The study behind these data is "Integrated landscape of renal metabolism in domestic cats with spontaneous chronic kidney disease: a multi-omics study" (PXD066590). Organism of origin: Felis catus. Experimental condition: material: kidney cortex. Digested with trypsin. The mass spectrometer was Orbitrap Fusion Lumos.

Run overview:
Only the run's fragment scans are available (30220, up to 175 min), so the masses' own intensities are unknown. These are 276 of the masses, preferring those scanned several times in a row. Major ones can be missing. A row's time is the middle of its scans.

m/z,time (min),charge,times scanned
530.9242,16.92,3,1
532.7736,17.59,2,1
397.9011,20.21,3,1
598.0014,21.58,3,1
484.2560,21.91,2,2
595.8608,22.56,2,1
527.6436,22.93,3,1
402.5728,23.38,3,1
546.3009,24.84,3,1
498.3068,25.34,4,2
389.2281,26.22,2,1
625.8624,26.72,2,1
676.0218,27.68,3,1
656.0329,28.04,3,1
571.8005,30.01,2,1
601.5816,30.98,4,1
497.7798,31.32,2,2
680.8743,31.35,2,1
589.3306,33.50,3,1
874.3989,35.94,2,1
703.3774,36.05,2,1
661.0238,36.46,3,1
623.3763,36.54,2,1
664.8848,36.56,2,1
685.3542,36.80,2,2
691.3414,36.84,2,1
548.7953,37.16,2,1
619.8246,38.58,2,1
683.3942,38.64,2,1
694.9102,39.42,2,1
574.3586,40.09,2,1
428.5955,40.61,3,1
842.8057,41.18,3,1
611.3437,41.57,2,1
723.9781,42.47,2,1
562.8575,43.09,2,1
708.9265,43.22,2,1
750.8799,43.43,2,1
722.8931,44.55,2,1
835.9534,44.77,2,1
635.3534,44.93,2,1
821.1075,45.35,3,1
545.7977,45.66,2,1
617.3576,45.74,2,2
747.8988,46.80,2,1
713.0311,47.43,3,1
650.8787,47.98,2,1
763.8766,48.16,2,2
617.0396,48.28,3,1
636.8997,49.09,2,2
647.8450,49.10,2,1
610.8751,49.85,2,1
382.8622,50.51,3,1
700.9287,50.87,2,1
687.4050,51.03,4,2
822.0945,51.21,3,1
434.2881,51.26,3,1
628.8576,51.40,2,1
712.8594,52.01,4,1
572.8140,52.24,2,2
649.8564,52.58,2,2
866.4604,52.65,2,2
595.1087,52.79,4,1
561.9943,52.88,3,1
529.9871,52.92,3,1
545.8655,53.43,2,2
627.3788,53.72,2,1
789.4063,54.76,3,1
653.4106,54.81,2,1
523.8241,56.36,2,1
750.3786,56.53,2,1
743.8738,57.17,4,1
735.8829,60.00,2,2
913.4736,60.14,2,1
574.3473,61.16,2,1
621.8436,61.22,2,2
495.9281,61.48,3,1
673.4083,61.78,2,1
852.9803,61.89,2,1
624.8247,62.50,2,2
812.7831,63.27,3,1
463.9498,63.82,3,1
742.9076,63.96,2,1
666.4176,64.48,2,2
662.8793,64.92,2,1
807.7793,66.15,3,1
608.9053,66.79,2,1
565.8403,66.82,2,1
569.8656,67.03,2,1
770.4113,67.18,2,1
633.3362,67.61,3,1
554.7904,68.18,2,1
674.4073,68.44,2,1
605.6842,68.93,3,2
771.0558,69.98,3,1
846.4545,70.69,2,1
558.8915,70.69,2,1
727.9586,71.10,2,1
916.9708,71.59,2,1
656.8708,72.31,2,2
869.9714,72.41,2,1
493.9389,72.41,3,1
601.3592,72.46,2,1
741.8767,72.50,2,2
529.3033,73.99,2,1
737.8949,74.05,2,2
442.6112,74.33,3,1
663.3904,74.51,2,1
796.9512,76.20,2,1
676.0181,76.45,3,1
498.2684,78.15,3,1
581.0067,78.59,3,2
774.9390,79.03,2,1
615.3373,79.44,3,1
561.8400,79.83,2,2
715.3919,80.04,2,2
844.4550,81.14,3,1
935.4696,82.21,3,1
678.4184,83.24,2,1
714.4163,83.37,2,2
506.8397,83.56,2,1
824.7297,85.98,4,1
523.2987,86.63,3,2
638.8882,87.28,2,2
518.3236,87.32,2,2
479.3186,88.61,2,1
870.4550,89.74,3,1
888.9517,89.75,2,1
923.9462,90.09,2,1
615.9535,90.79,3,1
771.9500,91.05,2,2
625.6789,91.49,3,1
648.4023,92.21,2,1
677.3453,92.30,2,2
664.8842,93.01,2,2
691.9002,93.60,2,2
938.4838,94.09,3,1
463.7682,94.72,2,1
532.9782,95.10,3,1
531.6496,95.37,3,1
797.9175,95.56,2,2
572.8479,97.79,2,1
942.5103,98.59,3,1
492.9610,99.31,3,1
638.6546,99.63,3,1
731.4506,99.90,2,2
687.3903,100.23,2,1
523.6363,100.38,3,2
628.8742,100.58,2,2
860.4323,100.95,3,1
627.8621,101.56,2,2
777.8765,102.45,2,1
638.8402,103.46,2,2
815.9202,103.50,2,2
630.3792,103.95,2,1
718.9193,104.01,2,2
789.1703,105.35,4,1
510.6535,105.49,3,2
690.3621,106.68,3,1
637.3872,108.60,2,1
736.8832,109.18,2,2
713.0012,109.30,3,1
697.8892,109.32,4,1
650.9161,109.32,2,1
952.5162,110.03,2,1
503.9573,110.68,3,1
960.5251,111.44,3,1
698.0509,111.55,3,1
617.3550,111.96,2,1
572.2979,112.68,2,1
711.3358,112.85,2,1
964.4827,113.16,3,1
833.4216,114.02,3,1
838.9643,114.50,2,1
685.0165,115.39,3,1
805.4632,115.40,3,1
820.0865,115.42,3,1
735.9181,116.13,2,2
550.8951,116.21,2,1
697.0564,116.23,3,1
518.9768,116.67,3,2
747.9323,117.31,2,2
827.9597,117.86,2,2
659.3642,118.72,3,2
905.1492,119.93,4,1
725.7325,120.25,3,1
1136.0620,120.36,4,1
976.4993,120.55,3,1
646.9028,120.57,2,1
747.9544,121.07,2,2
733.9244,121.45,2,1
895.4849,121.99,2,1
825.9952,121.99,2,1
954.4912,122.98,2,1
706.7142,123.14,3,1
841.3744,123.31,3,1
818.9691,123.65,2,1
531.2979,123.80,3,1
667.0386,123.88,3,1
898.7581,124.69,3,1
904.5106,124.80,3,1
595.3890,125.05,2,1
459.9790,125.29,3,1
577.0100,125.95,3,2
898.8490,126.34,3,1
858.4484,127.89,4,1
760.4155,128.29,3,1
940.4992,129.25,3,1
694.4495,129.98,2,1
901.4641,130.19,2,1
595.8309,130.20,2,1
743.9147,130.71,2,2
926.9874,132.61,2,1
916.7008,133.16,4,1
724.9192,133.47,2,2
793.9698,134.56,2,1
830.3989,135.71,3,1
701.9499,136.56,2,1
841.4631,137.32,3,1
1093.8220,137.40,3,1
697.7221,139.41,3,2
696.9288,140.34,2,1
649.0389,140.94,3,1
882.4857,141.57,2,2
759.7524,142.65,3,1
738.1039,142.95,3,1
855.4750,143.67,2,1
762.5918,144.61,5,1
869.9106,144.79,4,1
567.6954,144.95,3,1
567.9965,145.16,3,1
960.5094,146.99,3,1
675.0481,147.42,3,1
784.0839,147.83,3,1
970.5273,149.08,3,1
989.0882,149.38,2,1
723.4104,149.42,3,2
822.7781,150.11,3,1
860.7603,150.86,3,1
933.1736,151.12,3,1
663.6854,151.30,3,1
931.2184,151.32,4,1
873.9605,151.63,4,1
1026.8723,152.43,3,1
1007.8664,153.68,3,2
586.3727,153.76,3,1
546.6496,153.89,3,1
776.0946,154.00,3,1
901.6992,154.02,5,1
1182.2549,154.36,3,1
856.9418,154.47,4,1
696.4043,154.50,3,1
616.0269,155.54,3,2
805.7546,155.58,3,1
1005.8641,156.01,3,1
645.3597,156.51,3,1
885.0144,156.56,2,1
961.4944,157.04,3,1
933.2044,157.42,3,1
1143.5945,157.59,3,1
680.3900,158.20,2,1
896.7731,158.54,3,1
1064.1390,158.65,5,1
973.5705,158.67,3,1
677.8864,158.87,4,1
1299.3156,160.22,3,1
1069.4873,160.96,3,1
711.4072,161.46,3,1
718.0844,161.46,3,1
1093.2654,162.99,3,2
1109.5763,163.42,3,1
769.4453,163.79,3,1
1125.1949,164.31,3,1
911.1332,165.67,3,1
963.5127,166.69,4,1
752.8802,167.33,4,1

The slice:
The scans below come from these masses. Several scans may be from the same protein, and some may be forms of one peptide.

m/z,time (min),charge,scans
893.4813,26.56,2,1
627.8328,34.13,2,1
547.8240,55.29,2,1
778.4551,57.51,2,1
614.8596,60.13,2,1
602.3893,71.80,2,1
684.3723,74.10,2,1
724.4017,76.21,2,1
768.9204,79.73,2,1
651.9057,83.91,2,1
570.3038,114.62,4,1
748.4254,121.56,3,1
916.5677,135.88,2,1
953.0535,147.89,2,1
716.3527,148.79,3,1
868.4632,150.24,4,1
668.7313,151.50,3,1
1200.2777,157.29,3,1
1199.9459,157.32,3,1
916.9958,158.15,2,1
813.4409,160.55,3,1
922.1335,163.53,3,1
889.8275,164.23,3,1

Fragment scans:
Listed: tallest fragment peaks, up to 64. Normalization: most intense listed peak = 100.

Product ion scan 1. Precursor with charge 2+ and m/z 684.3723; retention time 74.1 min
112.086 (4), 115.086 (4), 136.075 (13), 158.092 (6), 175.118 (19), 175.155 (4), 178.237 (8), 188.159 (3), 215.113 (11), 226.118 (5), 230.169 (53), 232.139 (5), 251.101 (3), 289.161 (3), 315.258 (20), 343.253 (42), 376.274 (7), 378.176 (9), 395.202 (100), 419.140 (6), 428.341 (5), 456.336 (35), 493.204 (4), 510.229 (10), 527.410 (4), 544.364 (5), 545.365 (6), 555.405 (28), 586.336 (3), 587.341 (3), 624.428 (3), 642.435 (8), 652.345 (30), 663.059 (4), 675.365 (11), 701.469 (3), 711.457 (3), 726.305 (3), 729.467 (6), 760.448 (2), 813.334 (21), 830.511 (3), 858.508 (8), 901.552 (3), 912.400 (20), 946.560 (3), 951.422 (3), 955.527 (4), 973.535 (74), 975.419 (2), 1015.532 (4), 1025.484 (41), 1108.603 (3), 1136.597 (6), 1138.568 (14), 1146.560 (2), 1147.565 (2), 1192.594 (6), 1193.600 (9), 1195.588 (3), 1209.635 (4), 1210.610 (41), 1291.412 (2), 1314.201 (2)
Sequence: [TMT6plex]-LLVSSEDYGR
ID confidence: 0.99
Runners-up: -
Ions assigned:
112.086  R-NH3 immonium
136.075  Y immonium
158.092  y1-NH3
175.118  y1
215.113  y2-NH3
230.169  intact tag
232.139  y2
315.258  a1
343.253  b1
378.176  y3-NH3
395.202  y3
419.140  internal SSED
428.341  a2
456.336  b2
493.204  y4-NH3
510.229  y4
527.410  a3
555.405  b3
624.428  b4-H2O
642.435  b4
675.365  precursor-H2O²⁺
701.469  a5
711.457  b5-H2O
726.305  y6
729.467  b5
813.334  y7
830.511  a6
858.508  b6
912.400  y8
955.527  b7-H2O
973.535  b7
1025.484  y9
1108.603  a8
1136.597  b8

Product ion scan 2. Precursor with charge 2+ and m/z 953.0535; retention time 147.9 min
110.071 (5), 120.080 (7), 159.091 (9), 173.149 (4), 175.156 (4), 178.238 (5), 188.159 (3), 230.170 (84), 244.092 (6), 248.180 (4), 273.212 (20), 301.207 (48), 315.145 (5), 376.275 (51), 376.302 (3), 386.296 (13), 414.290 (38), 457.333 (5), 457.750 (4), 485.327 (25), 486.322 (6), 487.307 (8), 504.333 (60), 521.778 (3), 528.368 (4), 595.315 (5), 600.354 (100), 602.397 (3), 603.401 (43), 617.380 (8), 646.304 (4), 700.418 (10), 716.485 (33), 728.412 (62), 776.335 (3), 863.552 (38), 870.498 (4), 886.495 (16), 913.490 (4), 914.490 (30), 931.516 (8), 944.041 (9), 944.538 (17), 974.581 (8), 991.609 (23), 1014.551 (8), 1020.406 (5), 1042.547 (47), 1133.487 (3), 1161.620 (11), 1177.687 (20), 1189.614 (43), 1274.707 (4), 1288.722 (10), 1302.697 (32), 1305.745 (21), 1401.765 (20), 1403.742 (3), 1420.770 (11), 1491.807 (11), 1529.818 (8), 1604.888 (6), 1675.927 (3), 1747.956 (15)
Sequence: [TMT6plex]-ALADQWQFLVQK[TMT6plex]
ID confidence: 0.99
Runners-up: -
Ions assigned:
120.080  F immonium
159.091  W immonium
230.170  intact tag
244.092  internal DQ
273.212  a1
301.207  b1
315.145  internal QW
376.275  y1
386.296  a2
414.290  b2
457.333  a3
485.327  b3
486.322  y2-H2O
487.307  y2-NH3
504.333  y2
600.354  b4
603.401  y3
700.418  a5
716.485  y4
728.412  b5
863.552  y5
886.495  a6
914.490  b6
944.041  precursor-H2O²⁺
944.538  precursor-NH3²⁺
974.581  y6-NH3
991.609  y6
1014.551  a7
1042.547  b7
1161.620  a8
1177.687  y7
1189.614  b8
1274.707  a9
1288.722  y8-NH3
1302.697  b9
1305.745  y8
1401.765  b10
1403.742  y9-NH3
1420.770  y9
1491.807  y10
1529.818  b11
1604.888  y11

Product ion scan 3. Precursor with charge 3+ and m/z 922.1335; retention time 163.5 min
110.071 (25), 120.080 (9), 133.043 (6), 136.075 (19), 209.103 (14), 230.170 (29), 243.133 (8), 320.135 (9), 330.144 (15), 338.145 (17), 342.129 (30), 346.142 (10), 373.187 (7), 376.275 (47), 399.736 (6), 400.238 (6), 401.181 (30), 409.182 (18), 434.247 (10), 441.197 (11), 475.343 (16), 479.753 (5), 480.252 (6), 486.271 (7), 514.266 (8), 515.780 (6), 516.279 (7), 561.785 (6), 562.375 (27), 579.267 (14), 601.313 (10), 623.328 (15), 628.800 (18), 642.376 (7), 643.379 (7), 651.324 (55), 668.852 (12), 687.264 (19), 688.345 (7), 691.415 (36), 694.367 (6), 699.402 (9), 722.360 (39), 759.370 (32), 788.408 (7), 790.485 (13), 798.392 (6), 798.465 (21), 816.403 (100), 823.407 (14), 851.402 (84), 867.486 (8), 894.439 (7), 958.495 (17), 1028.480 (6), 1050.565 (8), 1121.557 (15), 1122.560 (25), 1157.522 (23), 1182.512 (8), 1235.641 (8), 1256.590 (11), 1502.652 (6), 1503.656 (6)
Sequence: [TMT6plex]-QQDSQPDEVMDVLEMVESVK[TMT6plex]
ID confidence: 0.99
Runners-up: -
Ions assigned:
230.170  intact tag
342.129  internal PDE
346.142  internal VMD
376.275  y1
441.197  internal PDEV
475.343  y2
562.375  y3
601.313  b3
687.264  internal PDEVMD
688.345  b4
691.415  y4
788.408  a5
790.485  y5
798.392  b5-H2O
816.403  b5
1028.480  b7
1050.565  y7
1157.522  b8
1256.590  b9
1502.652  b11
1503.656  b11 13C

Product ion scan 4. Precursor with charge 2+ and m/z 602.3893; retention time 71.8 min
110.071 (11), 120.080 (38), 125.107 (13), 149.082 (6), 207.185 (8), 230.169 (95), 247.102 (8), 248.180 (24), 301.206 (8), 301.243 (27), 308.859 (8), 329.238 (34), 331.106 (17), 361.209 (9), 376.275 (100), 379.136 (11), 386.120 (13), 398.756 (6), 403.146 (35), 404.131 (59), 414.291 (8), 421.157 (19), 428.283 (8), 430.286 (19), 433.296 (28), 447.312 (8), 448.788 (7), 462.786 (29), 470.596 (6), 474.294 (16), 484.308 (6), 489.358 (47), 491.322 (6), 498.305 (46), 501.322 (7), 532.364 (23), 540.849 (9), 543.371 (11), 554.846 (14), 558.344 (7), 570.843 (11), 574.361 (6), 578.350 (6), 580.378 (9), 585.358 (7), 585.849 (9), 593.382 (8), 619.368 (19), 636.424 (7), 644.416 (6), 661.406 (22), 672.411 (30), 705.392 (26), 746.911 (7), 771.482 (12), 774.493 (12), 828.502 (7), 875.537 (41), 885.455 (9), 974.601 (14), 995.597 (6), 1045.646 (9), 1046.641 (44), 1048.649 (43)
Sequence: [TMT6plex]-VTLEVGK[TMT6plex]
ID confidence: 0.99
Runners-up: -
Ions assigned:
230.169  intact tag
301.243  a1
329.238  b1
376.275  y1
430.286  b2
433.296  y2
532.364  y3
543.371  b3
593.382  precursor-H2O²⁺
644.416  a4
661.406  y4
672.411  b4
771.482  b5
774.493  y5
828.502  b6
875.537  y6

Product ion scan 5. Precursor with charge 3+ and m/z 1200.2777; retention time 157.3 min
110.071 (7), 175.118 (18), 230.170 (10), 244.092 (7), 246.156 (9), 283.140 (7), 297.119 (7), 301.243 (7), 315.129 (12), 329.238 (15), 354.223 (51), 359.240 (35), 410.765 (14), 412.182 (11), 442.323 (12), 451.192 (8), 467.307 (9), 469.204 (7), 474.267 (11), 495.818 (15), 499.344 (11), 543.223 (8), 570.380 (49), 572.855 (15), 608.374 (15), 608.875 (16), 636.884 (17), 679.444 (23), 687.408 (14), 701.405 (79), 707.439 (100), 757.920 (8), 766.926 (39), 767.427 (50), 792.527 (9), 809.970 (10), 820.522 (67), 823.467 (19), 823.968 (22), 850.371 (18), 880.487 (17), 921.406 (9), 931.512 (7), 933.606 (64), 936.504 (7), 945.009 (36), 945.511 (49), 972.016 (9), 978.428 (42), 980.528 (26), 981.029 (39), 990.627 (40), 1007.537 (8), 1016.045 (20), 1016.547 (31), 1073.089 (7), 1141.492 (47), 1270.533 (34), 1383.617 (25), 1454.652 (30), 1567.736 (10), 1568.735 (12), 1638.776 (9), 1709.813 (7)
Sequence: [TMT6plex]-VLGAHILGPGAGEMINEAALALEYGASC[Carbamidomethyl]EDIAR at M+1
ID confidence: 0.90
Runners-up: -
Ions assigned:
110.071  H immonium
175.118  y1
230.170  intact tag
244.092  internal NE
246.156  y2
283.140  internal GPGA
297.119  internal NEA-H2O
301.243  a1
315.129  internal NEA
329.238  b1
354.223  b5²⁺
359.240  y3
410.765  b6²⁺
412.182  internal PGAGE
442.323  b2
467.307  b7²⁺
474.267  y4
495.818  b8²⁺
499.344  b3
543.223  internal PGAGEM
570.380  b4
572.855  b10²⁺
608.374  b11²⁺
608.875  b11²⁺ 13C
636.884  b12²⁺
679.444  a5
701.405  b13²⁺
707.439  b5
757.920  b14-H2O²⁺
766.926  b14²⁺
767.427  b14²⁺ 13C
792.527  a6
820.522  b6
823.467  b15²⁺
823.968  b15²⁺ 13C
850.371  y7
880.487  b16²⁺
921.406  y8
933.606  b7
936.504  b17-NH3²⁺
945.009  b17²⁺
945.511  b17²⁺ 13C
972.016  b18-NH3²⁺
978.428  y9
980.528  b18²⁺
981.029  b18²⁺ 13C
990.627  b8
1007.537  b19-NH3²⁺
1016.045  b19²⁺
1016.547  b19²⁺ 13C
1141.492  y10
1270.533  y11
1383.617  y12
1454.652  y13
1567.736  y14
1568.735  y14 13C
1638.776  y15
1709.813  y16

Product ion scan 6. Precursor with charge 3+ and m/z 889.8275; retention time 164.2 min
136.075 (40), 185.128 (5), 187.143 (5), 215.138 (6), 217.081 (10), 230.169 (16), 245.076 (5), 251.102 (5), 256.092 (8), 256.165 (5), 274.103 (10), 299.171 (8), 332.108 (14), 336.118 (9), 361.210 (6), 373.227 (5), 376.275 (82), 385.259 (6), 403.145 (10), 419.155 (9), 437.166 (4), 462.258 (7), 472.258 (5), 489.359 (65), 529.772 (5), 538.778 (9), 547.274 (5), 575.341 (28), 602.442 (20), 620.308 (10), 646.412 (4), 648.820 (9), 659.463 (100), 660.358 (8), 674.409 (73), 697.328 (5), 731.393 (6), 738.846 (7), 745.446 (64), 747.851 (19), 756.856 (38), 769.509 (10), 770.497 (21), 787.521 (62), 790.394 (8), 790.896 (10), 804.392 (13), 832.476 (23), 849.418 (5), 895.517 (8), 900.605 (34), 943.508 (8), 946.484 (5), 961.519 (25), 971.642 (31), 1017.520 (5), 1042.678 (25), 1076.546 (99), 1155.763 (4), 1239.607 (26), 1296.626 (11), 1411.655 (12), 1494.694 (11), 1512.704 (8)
Sequence: [TMT6plex]-MTLVASEDYGDTLAAIQGLLK[TMT6plex]
ID confidence: 0.99
Runners-up: -
Ions assigned:
136.075  Y immonium
185.128  internal LA
187.143  internal TL-CO
215.138  internal TL
217.081  internal SE
230.169  intact tag
245.076  internal ED
256.092  internal GDT-H2O
256.165  internal LAA
274.103  internal GDT
299.171  internal IQG
332.108  internal SED
336.118  internal DYG
361.210  b1
376.275  y1
403.145  internal ASED
437.166  internal YGDT
462.258  b2
489.359  y2
575.341  b3
602.442  y3
646.412  a4
659.463  y4
674.409  b4
745.446  b5
770.497  y5-NH3
787.521  y5
832.476  b6
900.605  y6
943.508  b7-H2O
961.519  b7
971.642  y7
1042.678  y8
1076.546  b8
1155.763  y9
1239.607  b9
1296.626  b10
1411.655  b11
1494.694  b12-H2O
1512.704  b12

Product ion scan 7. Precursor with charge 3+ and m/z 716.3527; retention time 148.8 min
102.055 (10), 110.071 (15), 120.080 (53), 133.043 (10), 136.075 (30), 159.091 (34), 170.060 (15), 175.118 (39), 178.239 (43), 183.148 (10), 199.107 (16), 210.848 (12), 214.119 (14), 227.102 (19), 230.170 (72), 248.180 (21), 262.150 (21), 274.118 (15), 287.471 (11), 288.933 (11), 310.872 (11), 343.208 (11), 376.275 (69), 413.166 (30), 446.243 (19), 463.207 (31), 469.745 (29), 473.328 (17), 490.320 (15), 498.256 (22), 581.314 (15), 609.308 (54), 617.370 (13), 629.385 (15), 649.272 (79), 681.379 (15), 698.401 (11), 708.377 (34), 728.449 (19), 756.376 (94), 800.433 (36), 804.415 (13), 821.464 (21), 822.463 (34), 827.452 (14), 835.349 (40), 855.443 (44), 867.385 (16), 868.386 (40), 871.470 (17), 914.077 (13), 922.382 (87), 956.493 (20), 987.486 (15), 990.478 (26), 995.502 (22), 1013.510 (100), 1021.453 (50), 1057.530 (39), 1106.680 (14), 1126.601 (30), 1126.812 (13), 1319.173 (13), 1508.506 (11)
Sequence: [TMT6plex]-DTYFVTGIVSWGEGC[Carbamidomethyl]AR
ID confidence: 0.99
Runners-up: -
Ions assigned:
102.055  E immonium
120.080  F immonium
133.043  C(cam) immonium
136.075  Y immonium
159.091  W immonium
175.118  y1
230.170  intact tag
274.118  internal SW
446.243  b2
463.207  y4
581.314  a3
609.308  b3
649.272  y6
756.376  b4
827.452  a5
835.349  y7
855.443  b5
922.382  y8
956.493  b6
995.502  b7-H2O
1013.510  b7
1021.453  y9
1126.601  b8

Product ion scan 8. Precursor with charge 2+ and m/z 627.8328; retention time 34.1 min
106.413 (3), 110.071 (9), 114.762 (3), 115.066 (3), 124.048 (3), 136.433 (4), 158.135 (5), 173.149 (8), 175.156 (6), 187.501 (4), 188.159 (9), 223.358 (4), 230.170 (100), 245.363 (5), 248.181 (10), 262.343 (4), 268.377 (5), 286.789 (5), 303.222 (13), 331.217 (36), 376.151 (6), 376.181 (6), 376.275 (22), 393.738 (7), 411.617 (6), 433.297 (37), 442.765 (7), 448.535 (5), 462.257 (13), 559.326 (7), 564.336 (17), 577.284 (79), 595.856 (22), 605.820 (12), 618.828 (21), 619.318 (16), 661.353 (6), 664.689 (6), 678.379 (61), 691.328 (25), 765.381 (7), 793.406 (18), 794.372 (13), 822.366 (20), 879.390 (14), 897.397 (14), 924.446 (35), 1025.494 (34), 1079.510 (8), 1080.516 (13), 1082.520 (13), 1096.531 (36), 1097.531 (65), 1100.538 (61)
Sequence: [TMT6plex]-TMDNMGK[TMT6plex]
ID confidence: 0.99
Runners-up: -
Ions assigned:
230.170  intact tag
303.222  a1
331.217  b1
376.275  y1
433.297  y2
462.257  b2
564.336  y3
577.284  b3
618.828  precursor-H2O²⁺
619.318  precursor-NH3²⁺
661.353  y4-NH3
678.379  y4
691.328  b4
793.406  y5
794.372  a5
822.366  b5
879.390  b6
924.446  y6

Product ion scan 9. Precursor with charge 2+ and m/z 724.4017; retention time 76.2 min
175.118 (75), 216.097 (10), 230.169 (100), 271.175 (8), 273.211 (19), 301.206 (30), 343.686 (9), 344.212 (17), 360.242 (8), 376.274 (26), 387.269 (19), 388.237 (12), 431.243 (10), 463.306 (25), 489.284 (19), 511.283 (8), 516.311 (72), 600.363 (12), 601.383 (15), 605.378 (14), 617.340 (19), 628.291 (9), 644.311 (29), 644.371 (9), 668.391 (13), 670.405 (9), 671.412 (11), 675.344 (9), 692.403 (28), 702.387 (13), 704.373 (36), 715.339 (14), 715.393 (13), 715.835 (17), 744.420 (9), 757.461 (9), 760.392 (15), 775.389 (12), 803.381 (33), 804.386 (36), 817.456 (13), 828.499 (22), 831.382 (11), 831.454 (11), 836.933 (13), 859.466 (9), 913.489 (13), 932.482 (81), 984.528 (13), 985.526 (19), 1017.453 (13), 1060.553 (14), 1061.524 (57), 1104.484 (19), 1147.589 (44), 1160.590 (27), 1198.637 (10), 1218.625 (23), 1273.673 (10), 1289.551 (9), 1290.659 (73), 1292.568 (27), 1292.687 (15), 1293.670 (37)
Sequence: [TMT6plex]-ASTQSLDEVLR
ID confidence: 0.99
Runners-up: -
Ions assigned:
175.118  y1
216.097  internal QS
230.169  intact tag
271.175  y2-NH3
273.211  a1
301.206  b1
360.242  a2
387.269  y3
388.237  b2
489.284  b3
516.311  y4
617.340  b4
704.373  b5
715.393  precursor-H2O²⁺
744.420  y6
817.456  b6
831.454  y7
932.482  b7
1060.553  y9
1061.524  b8
1147.589  y10
1160.590  b9
1273.673  b10

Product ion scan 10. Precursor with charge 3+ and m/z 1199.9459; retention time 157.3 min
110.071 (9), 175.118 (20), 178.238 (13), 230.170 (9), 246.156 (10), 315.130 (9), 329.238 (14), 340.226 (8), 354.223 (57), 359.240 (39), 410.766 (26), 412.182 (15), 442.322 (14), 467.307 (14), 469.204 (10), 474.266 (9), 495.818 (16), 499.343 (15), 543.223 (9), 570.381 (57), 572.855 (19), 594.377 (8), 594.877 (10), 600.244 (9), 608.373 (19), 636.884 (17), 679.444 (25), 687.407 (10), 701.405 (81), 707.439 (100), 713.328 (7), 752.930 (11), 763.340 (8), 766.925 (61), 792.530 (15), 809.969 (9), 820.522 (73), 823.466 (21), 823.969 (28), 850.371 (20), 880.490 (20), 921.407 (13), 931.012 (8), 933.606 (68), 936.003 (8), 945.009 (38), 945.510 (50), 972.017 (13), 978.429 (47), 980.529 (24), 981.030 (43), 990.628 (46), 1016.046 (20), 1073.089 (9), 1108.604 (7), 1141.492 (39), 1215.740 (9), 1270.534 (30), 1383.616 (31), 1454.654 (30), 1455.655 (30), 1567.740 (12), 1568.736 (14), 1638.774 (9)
Sequence: [TMT6plex]-VLGAHILGPGAGEMINEAALALEYGASC[Carbamidomethyl]EDIAR
ID confidence: 0.99
Runners-up: -
Ions assigned:
110.071  H immonium
175.118  y1
230.170  intact tag
246.156  y2
315.130  internal NEA
329.238  b1
354.223  b5²⁺
359.240  y3
410.766  b6²⁺
412.182  internal PGAGE
442.322  b2
467.307  b7²⁺
474.266  y4
495.818  b8²⁺
499.343  b3
543.223  internal PGAGEM
570.381  b4
572.855  b10²⁺
608.373  b11²⁺
636.884  b12²⁺
679.444  a5
701.405  b13²⁺
707.439  b5
763.340  y6
766.925  b14²⁺
792.530  a6
820.522  b6
823.466  b15²⁺
823.969  b15²⁺ 13C
850.371  y7
880.490  b16²⁺
921.407  y8
933.606  b7
936.003  b17-H2O²⁺
945.009  b17²⁺
945.510  b17²⁺ 13C
972.017  b18-NH3²⁺
978.429  y9
980.529  b18²⁺
981.030  b18²⁺ 13C
990.628  b8
1016.046  b19²⁺
1141.492  y10
1215.740  b11
1270.534  y11
1383.616  y12
1454.654  y13
1455.655  y13 13C
1567.740  y14
1568.736  y14 13C
1638.774  y15

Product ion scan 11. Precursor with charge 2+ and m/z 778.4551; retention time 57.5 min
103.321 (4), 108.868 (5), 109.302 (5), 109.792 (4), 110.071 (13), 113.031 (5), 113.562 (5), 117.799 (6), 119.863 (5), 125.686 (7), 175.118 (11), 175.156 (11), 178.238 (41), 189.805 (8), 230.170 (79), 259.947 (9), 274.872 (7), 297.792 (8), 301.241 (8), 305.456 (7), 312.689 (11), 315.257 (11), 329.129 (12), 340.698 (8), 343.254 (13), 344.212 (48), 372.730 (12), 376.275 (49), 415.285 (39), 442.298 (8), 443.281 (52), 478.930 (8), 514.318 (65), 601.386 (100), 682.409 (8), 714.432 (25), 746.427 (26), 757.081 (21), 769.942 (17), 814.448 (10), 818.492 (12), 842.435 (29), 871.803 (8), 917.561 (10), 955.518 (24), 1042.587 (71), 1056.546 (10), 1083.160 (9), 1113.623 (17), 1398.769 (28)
Sequence: [TMT6plex]-NVAPAC[Carbamidomethyl]LPQK[TMT6plex]
ID confidence: 0.99
Runners-up: -
Ions assigned:
230.170  intact tag
329.129  internal PAC[Carbamidomethyl]
344.212  b1
376.275  y1
415.285  a2
443.281  b2
514.318  b3
601.386  y3
682.409  b5
769.942  precursor-NH3²⁺
814.448  a6
842.435  b6
955.518  b7
1042.587  y7
1113.623  y8

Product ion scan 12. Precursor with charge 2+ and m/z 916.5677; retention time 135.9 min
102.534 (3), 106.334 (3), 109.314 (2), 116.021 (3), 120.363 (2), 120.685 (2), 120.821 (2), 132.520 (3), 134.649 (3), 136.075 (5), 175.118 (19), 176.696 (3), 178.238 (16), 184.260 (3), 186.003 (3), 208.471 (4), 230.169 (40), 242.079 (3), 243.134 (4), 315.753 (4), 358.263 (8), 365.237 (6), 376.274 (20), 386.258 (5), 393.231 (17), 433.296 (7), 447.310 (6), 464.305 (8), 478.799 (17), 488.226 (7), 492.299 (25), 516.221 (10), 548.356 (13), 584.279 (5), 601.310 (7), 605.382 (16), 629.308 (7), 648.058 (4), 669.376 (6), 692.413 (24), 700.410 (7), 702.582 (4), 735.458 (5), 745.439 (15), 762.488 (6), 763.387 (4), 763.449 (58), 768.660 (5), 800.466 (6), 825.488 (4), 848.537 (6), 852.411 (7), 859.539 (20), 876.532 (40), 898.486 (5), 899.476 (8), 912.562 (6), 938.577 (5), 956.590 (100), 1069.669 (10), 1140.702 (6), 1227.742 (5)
Sequence: [TMT6plex]-YVISAIPPTLTAK[TMT6plex]
ID confidence: 0.99
Runners-up: -
Ions assigned:
136.075  Y immonium
230.169  intact tag
358.263  y1-H2O
365.237  a1
376.274  y1
393.231  b1
447.310  y2
464.305  a2
478.799  y7²⁺
492.299  b2
548.356  y3
605.382  b3
692.413  b4
735.458  a5
745.439  b5-H2O
762.488  y5
763.449  b5
848.537  a6
859.539  y6
876.532  b6
938.577  y7-H2O
956.590  y7
1069.669  y8
1140.702  y9
1227.742  y10

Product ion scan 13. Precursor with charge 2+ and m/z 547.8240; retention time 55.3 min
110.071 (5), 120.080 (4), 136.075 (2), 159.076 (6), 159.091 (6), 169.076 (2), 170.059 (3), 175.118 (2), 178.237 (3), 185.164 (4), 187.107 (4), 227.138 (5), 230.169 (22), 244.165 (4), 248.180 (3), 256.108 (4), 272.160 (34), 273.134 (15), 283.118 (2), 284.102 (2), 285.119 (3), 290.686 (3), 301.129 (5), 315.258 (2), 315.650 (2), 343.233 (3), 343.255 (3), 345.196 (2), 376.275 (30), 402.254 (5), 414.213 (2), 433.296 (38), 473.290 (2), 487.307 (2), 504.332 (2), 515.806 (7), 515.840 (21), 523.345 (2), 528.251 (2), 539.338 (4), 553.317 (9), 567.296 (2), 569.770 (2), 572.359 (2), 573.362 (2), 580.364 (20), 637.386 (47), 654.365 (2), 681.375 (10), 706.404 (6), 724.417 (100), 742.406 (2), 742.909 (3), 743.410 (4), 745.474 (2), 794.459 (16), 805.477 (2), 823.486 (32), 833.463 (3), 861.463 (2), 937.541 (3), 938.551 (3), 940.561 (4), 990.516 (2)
Sequence: TGIVSGFGK[TMT6plex]
ID confidence: 0.99
Runners-up: -
Ions assigned:
120.080  F immonium
159.076  b2
187.107  internal VS
230.169  intact tag
244.165  a3
272.160  b3
376.275  y1
433.296  y2
580.364  y3
637.386  y4
706.404  y5-H2O
724.417  y5
805.477  y6-H2O
823.486  y6

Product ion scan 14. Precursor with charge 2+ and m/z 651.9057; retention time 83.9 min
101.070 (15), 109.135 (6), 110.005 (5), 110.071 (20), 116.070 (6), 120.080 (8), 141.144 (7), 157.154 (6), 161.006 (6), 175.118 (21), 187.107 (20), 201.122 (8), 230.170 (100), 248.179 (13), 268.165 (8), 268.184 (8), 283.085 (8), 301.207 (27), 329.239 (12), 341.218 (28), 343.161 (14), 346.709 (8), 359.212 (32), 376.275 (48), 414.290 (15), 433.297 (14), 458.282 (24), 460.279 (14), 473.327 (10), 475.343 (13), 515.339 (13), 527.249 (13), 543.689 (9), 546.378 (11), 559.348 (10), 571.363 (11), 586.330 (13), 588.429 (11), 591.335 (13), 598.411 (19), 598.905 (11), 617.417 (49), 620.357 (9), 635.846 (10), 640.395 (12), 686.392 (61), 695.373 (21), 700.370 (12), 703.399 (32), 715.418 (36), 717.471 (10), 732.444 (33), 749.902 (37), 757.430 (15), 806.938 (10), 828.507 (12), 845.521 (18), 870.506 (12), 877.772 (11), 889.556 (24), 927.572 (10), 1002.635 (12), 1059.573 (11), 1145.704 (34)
Sequence: [TMT6plex]-EVLN[Deamidated]ALGK[TMT6plex]
ID confidence: 0.99
Runners-up: -
Ions assigned:
230.170  intact tag
359.212  b1
376.275  y1
433.297  y2
458.282  b2
546.378  y3
571.363  b3
617.417  y4
686.392  b4
715.418  y5-NH3
732.444  y5
757.430  b5
828.507  y6-NH3
845.521  y6
870.506  b6
927.572  y7-NH3

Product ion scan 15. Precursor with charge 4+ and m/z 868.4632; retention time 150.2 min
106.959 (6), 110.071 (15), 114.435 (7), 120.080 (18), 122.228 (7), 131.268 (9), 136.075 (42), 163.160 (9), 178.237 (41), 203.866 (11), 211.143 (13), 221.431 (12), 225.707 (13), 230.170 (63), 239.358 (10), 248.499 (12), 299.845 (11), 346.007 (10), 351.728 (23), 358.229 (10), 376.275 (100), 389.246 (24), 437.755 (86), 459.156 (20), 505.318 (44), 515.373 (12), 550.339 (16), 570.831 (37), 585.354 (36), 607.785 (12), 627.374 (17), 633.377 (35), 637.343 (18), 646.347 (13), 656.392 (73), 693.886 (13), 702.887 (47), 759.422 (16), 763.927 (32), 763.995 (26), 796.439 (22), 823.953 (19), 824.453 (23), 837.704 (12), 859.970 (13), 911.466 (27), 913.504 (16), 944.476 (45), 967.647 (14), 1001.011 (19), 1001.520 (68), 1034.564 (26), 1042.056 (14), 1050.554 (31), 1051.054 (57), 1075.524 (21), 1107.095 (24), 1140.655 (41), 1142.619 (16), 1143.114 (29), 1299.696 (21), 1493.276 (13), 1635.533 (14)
Sequence: [TMT6plex]-QQVAPMDDETGK[TMT6plex]ELVLALYDYQEK[TMT6plex]
ID confidence: 0.99
Runners-up: -
Ions assigned:
136.075  Y immonium
230.170  intact tag
358.229  b1
376.275  y1
459.156  internal PMDD
505.318  y2
585.354  b3
633.377  y3
656.392  b4
796.439  y4
911.466  y5
944.476  b13²⁺
1001.011  b14²⁺
1050.554  b15²⁺
1051.054  b15²⁺ 13C
1107.095  b16²⁺
1142.619  b17²⁺
1143.114  b17²⁺ 13C
1493.276  y22²⁺

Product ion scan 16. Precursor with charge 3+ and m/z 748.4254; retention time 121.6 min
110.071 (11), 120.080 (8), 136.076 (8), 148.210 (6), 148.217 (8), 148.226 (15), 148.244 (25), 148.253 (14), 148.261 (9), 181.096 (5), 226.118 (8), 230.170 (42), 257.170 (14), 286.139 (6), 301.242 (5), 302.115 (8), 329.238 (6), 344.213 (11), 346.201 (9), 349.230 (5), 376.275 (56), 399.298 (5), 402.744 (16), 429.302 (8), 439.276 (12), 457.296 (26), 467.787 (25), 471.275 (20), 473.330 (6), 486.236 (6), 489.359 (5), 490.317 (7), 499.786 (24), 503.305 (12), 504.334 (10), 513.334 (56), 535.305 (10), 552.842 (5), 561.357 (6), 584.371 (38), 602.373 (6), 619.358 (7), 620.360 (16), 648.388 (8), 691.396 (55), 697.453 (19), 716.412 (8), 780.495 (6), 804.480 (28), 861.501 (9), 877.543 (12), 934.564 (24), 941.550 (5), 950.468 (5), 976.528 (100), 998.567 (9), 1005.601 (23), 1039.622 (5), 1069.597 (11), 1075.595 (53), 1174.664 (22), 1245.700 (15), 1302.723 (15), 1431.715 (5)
Sequence: [TMT6plex]-NIYAIGDVVAGPM[Oxidation]LAHK[TMT6plex]
ID confidence: 0.95
Runners-up: [TMT6plex]-NIYAIGDVVAGP[Oxidation]MLAHK[TMT6plex] (prob. 0.05)
Localization is not certain.
Ions assigned, taking the likeliest candidate:
110.071  H immonium
136.076  Y immonium
226.118  internal AGP
230.170  intact tag
257.170  y2²⁺
286.139  internal IGD
302.115  internal GPM[Oxidation]
344.213  b1
349.230  y4²⁺
376.275  y1
429.302  a2
439.276  y6-CH4SO²⁺
457.296  b2
467.787  y7-CH4SO²⁺
471.275  y6²⁺
499.786  y7²⁺
503.305  y8-CH4SO²⁺
513.334  y2
535.305  y8²⁺
584.371  y3
620.360  b3
691.396  b4
697.453  y4
780.495  y5-CH4SO
804.480  b5
861.501  b6
877.543  y6-CH4SO
934.564  y7-CH4SO
941.550  y6
976.528  b7
998.567  y7
1005.601  y8-CH4SO
1069.597  y8
1075.595  b8
1174.664  b9
1245.700  b10
1302.723  b11

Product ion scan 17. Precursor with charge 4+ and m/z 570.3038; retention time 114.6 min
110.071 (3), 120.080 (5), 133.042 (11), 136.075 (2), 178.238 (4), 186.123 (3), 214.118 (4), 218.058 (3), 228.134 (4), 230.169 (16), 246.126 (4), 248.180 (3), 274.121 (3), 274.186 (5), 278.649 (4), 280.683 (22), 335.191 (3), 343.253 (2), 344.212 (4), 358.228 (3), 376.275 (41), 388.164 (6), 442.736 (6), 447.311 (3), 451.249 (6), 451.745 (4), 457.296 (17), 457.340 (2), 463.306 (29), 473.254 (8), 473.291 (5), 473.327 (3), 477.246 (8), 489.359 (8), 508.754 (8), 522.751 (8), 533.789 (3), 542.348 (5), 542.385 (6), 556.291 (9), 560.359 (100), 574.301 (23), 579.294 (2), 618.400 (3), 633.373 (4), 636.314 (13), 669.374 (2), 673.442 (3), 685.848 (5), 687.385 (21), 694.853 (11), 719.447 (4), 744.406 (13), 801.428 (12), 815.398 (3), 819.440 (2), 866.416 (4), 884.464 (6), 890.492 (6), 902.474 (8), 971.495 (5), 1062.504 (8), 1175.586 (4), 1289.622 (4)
Sequence: [TMT6plex]-NETLGGTC[Carbamidomethyl]LNVGC[Carbamidomethyl]IPSK[TMT6plex]
ID confidence: 0.99
Runners-up: -
Ions assigned:
133.042  C(cam) immonium
186.123  internal NV-CO
214.118  internal NV
218.058  internal GC[Carbamidomethyl]
228.134  internal LN
230.169  intact tag
246.126  internal C[Carbamidomethyl]L-CO
274.121  internal C[Carbamidomethyl]L
280.683  y3²⁺
344.212  b1
376.275  y1
388.164  internal C[Carbamidomethyl]LN
463.306  y2
473.254  b2
542.348  y3-H2O
556.291  b3-H2O
560.359  y3
574.301  b3
669.374  b4-H2O
673.442  y4
687.385  b4
744.406  b5
801.428  b6
884.464  b7-H2O
890.492  y6
902.474  b7
1062.504  b8
1175.586  b9
1289.622  b10

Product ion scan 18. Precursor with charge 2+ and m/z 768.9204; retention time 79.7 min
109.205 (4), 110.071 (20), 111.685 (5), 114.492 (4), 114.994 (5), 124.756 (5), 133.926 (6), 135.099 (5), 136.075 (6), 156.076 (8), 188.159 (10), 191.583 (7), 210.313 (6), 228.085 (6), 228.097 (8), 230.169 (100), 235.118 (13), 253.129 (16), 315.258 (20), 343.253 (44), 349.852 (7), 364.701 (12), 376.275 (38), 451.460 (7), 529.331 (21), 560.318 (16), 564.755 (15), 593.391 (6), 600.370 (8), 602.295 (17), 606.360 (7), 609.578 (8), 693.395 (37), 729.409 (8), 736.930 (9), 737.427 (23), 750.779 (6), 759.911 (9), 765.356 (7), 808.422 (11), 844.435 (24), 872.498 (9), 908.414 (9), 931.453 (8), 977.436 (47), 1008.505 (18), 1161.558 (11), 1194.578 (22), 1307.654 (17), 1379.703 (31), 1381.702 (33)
Sequence: [TMT6plex]-LWAEDSTEK[TMT6plex]
ID confidence: 0.99
Runners-up: -
Ions assigned:
230.169  intact tag
315.258  a1
343.253  b1
376.275  y1
529.331  b2
600.370  b3
606.360  y3
693.395  y4
729.409  b4
759.911  precursor-H2O²⁺
808.422  y5
844.435  b5
1008.505  y7
1161.558  b8
1194.578  y8

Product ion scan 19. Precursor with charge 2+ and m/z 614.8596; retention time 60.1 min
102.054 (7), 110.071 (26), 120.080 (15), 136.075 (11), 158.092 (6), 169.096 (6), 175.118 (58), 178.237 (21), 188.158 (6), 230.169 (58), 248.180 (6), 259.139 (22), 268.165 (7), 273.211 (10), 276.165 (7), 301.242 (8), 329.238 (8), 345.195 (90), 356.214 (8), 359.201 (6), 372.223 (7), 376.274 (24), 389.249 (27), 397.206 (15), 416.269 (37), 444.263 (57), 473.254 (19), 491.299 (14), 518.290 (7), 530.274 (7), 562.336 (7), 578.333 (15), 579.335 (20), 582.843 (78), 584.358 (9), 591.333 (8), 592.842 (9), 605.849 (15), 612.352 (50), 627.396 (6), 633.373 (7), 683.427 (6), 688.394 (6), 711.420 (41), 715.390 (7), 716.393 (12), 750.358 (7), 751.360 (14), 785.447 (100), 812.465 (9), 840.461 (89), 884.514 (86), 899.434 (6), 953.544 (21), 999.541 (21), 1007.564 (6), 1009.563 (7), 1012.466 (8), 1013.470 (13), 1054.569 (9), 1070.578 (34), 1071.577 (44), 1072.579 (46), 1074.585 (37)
Sequence: [TMT6plex]-DVPAVEITR
ID confidence: 0.99
Runners-up: -
Ions assigned:
102.054  E immonium
158.092  y1-NH3
169.096  internal PA
175.118  y1
230.169  intact tag
259.139  y2-NH3
268.165  internal VPA
276.165  y2
345.195  b1
372.223  y3-NH3
389.249  y3
397.206  internal PAVE
416.269  a2
444.263  b2
518.290  y4
584.358  a4
605.849  precursor-H2O²⁺
612.352  b4
683.427  a5
688.394  y6
711.420  b5
785.447  y7
812.465  a6
840.461  b6
884.514  y8
953.544  b7

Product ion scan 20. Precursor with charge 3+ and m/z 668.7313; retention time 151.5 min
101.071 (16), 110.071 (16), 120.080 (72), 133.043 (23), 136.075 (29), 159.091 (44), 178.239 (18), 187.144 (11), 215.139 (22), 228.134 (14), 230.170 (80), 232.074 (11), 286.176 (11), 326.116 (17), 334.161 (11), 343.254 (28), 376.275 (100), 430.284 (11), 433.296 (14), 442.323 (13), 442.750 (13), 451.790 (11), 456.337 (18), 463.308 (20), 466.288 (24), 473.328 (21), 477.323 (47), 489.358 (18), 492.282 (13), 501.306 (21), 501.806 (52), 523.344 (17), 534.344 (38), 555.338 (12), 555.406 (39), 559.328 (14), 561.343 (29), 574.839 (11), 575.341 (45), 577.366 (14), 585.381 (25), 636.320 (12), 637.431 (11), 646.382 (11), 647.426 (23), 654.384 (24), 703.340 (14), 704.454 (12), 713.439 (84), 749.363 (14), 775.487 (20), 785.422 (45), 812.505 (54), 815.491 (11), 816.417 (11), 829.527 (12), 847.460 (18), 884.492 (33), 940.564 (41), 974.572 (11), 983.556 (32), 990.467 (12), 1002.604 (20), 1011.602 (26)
Sequence: [TMT6plex]-ITDPEVVFVANLTK[TMT6plex]
ID confidence: 0.99
Runners-up: -
Ions assigned:
120.080  F immonium
230.170  intact tag
343.254  b1
376.275  y1
477.323  y2
559.328  b3
704.454  y4
775.487  y5
785.422  b5
884.492  b6
983.556  b7

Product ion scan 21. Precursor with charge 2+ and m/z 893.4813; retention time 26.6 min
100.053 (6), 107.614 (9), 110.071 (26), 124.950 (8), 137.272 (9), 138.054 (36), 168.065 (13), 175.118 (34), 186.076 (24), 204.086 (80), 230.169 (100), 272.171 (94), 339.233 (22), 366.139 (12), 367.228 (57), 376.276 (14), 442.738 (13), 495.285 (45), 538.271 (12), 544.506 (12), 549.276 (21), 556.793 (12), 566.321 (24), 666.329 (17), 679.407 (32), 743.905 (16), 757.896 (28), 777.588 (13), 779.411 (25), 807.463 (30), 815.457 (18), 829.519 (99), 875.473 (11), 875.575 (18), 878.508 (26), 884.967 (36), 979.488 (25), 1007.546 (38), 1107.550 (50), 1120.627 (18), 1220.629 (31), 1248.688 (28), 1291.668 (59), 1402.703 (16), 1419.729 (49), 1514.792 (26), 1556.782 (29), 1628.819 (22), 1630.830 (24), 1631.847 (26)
Sequence: [TMT6plex]-HQALQAEIAGHEPR
ID confidence: 0.99
Runners-up: -
Ions assigned:
110.071  H immonium
175.118  y1
230.169  intact tag
272.171  y2
339.233  a1
367.228  b1
495.285  b2
538.271  y4
566.321  b3
666.329  y6
679.407  b4
757.896  b12²⁺
779.411  y7
807.463  b5
878.508  b6
884.967  precursor-NH3²⁺
979.488  y9
1007.546  b7
1107.550  y10
1120.627  b8
1220.629  y11
1248.688  b10
1291.668  y12
1402.703  y13-NH3
1419.729  y13
1514.792  b12

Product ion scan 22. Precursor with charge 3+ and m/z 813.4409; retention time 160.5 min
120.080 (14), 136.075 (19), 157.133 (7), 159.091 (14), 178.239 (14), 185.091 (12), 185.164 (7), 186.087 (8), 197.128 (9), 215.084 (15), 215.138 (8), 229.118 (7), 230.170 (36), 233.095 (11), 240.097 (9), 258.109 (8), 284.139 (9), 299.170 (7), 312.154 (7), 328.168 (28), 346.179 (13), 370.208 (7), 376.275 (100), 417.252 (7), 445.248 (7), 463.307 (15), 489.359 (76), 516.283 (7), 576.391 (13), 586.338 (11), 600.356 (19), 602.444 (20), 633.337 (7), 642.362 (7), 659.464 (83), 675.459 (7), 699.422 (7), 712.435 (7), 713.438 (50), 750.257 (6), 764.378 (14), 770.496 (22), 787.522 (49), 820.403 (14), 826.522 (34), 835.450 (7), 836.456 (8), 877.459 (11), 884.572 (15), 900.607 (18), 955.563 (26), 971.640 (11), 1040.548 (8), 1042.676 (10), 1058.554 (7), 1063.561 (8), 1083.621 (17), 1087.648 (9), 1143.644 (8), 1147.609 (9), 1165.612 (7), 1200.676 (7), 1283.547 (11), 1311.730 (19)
Relative to scan 6, the neutral mass is about 229.16 Da lighter. Recurring here: scan 6's y1, y2, y3, y4, y5, y6, y7 and y8. Moved by the same mass: scan 6's b2 to 233.095, b3 to 346.179, b4 to 445.248, b5 to 516.283, b12 to 1283.547.
Sequence: MTLVASEDYGDTLAAIQGLLK[TMT6plex]
ID confidence: 0.99
Runners-up: -
Ions assigned:
136.075  Y immonium
186.087  internal QG
197.128  internal TL-H2O
215.084  b2-H2O
215.138  internal TL
230.170  intact tag
233.095  b2
299.170  internal IQG
328.168  b3-H2O
346.179  b3
370.208  internal AIQG
376.275  y1
417.252  a4
445.248  b4
489.359  y2
516.283  b5
602.444  y3
659.464  y4
770.496  y5-NH3
787.522  y5
900.607  y6
971.640  y7
1042.676  y8
1283.547  b12

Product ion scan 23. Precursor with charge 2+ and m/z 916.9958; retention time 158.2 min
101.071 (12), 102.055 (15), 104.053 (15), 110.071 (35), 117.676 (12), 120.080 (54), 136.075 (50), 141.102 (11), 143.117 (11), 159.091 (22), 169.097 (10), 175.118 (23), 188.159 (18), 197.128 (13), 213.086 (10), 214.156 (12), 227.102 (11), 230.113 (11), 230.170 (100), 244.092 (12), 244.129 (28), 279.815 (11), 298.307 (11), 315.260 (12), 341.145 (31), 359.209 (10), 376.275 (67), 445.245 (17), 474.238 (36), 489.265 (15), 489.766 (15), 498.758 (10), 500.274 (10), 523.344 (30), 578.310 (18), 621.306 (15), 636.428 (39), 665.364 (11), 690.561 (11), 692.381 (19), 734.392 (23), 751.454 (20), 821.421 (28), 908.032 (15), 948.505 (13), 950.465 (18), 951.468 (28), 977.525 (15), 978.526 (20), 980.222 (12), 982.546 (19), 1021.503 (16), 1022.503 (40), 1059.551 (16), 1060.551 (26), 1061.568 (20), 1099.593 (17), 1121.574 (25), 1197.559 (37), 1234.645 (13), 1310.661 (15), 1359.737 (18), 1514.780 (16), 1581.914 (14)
Sequence: [TMT6plex]-EDFLSNFDIFK[TMT6plex]
ID confidence: 0.99
Runners-up: -
Ions assigned:
102.055  E immonium
120.080  F immonium
230.170  intact tag
359.209  b1
376.275  y1
474.238  b2
523.344  y2
621.306  b3
636.428  y3
734.392  b4
751.454  y4
821.421  b5
1099.593  y7
1197.559  b8
1359.737  y9

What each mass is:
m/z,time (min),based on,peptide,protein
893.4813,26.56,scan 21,[TMT6plex]-HQALQAEIAGHEPR,SPTAN1
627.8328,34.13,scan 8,[TMT6plex]-TMDNMGK[TMT6plex],MAOA
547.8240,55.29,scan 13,TGIVSGFGK[TMT6plex],F10
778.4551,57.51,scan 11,[TMT6plex]-NVAPAC[Carbamidomethyl]LPQK[TMT6plex],F10
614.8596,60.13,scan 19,[TMT6plex]-DVPAVEITR,MAOA
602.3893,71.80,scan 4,[TMT6plex]-VTLEVGK[TMT6plex],HTH cro/C1-type domain-containing protein (A0ABI8AI28)
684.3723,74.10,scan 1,[TMT6plex]-LLVSSEDYGR,SPTAN1
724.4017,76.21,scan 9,[TMT6plex]-ASTQSLDEVLR,RETSAT
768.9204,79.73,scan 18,[TMT6plex]-LWAEDSTEK[TMT6plex],PPP1R12A
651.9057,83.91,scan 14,[TMT6plex]-EVLN[Deamidated]ALGK[TMT6plex],MAOA
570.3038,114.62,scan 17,[TMT6plex]-NETLGGTC[Carbamidomethyl]LNVGC[Carbamidomethyl]IPSK[TMT6plex],DLD
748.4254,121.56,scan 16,[TMT6plex]-NIYAIGDVVAGPM[Oxidation]LAHK[TMT6plex] (site uncertain),DLD
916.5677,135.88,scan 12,[TMT6plex]-YVISAIPPTLTAK[TMT6plex],MAOA
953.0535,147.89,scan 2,[TMT6plex]-ALADQWQFLVQK[TMT6plex],SPTAN1
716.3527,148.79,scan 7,[TMT6plex]-DTYFVTGIVSWGEGC[Carbamidomethyl]AR,F10
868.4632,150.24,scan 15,[TMT6plex]-QQVAPMDDETGK[TMT6plex]ELVLALYDYQEK[TMT6plex],SPTAN1
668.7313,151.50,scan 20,[TMT6plex]-ITDPEVVFVANLTK[TMT6plex],VPS13C
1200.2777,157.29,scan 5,[TMT6plex]-VLGAHILGPGAGEMINEAALALEYGASC[Carbamidomethyl]EDIAR at M+1,DLD
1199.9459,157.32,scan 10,[TMT6plex]-VLGAHILGPGAGEMINEAALALEYGASC[Carbamidomethyl]EDIAR,DLD
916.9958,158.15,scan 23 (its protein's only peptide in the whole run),[TMT6plex]-EDFLSNFDIFK[TMT6plex],SLC5A8 (rests on one peptide)
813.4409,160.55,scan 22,MTLVASEDYGDTLAAIQGLLK[TMT6plex],SPTAN1
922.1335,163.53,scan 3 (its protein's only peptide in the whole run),[TMT6plex]-QQDSQPDEVMDVLEMVESVK[TMT6plex],PNN (rests on one peptide)
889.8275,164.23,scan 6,[TMT6plex]-MTLVASEDYGDTLAAIQGLLK[TMT6plex],SPTAN1

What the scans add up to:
- Scans 1, 2, 6, 15, 21 and 22: 5 peptides of Spectrin alpha, non-erythrocytic 1 (SPTAN1, A0ABI8AFX9). These scans cover residues 826-839, 958-981, 1635-1646, 1785-1794 and 1890-1910 of its 2472 residues.
- Scans 5, 10, 16 and 17: 3 peptides of Dihydrolipoyl dehydrogenase (DLD, A0ABI7X6D9). These scans cover residues 73-89, 349-365 and 450-482 of its 509 residues.
- Scans 7, 11 and 13: 3 peptides of Coagulation factor X (F10, A0ABI7Y8P5). These scans cover residues 340-349, 361-369 and 432-448 of its 477 residues.
- Scans 8, 12, 14 and 19: 4 peptides of Amine oxidase (MAOA, A0ABI7VTN5). These scans cover residues 729-735, 867-879, 1057-1064 and 1079-1087 of its 1126 residues.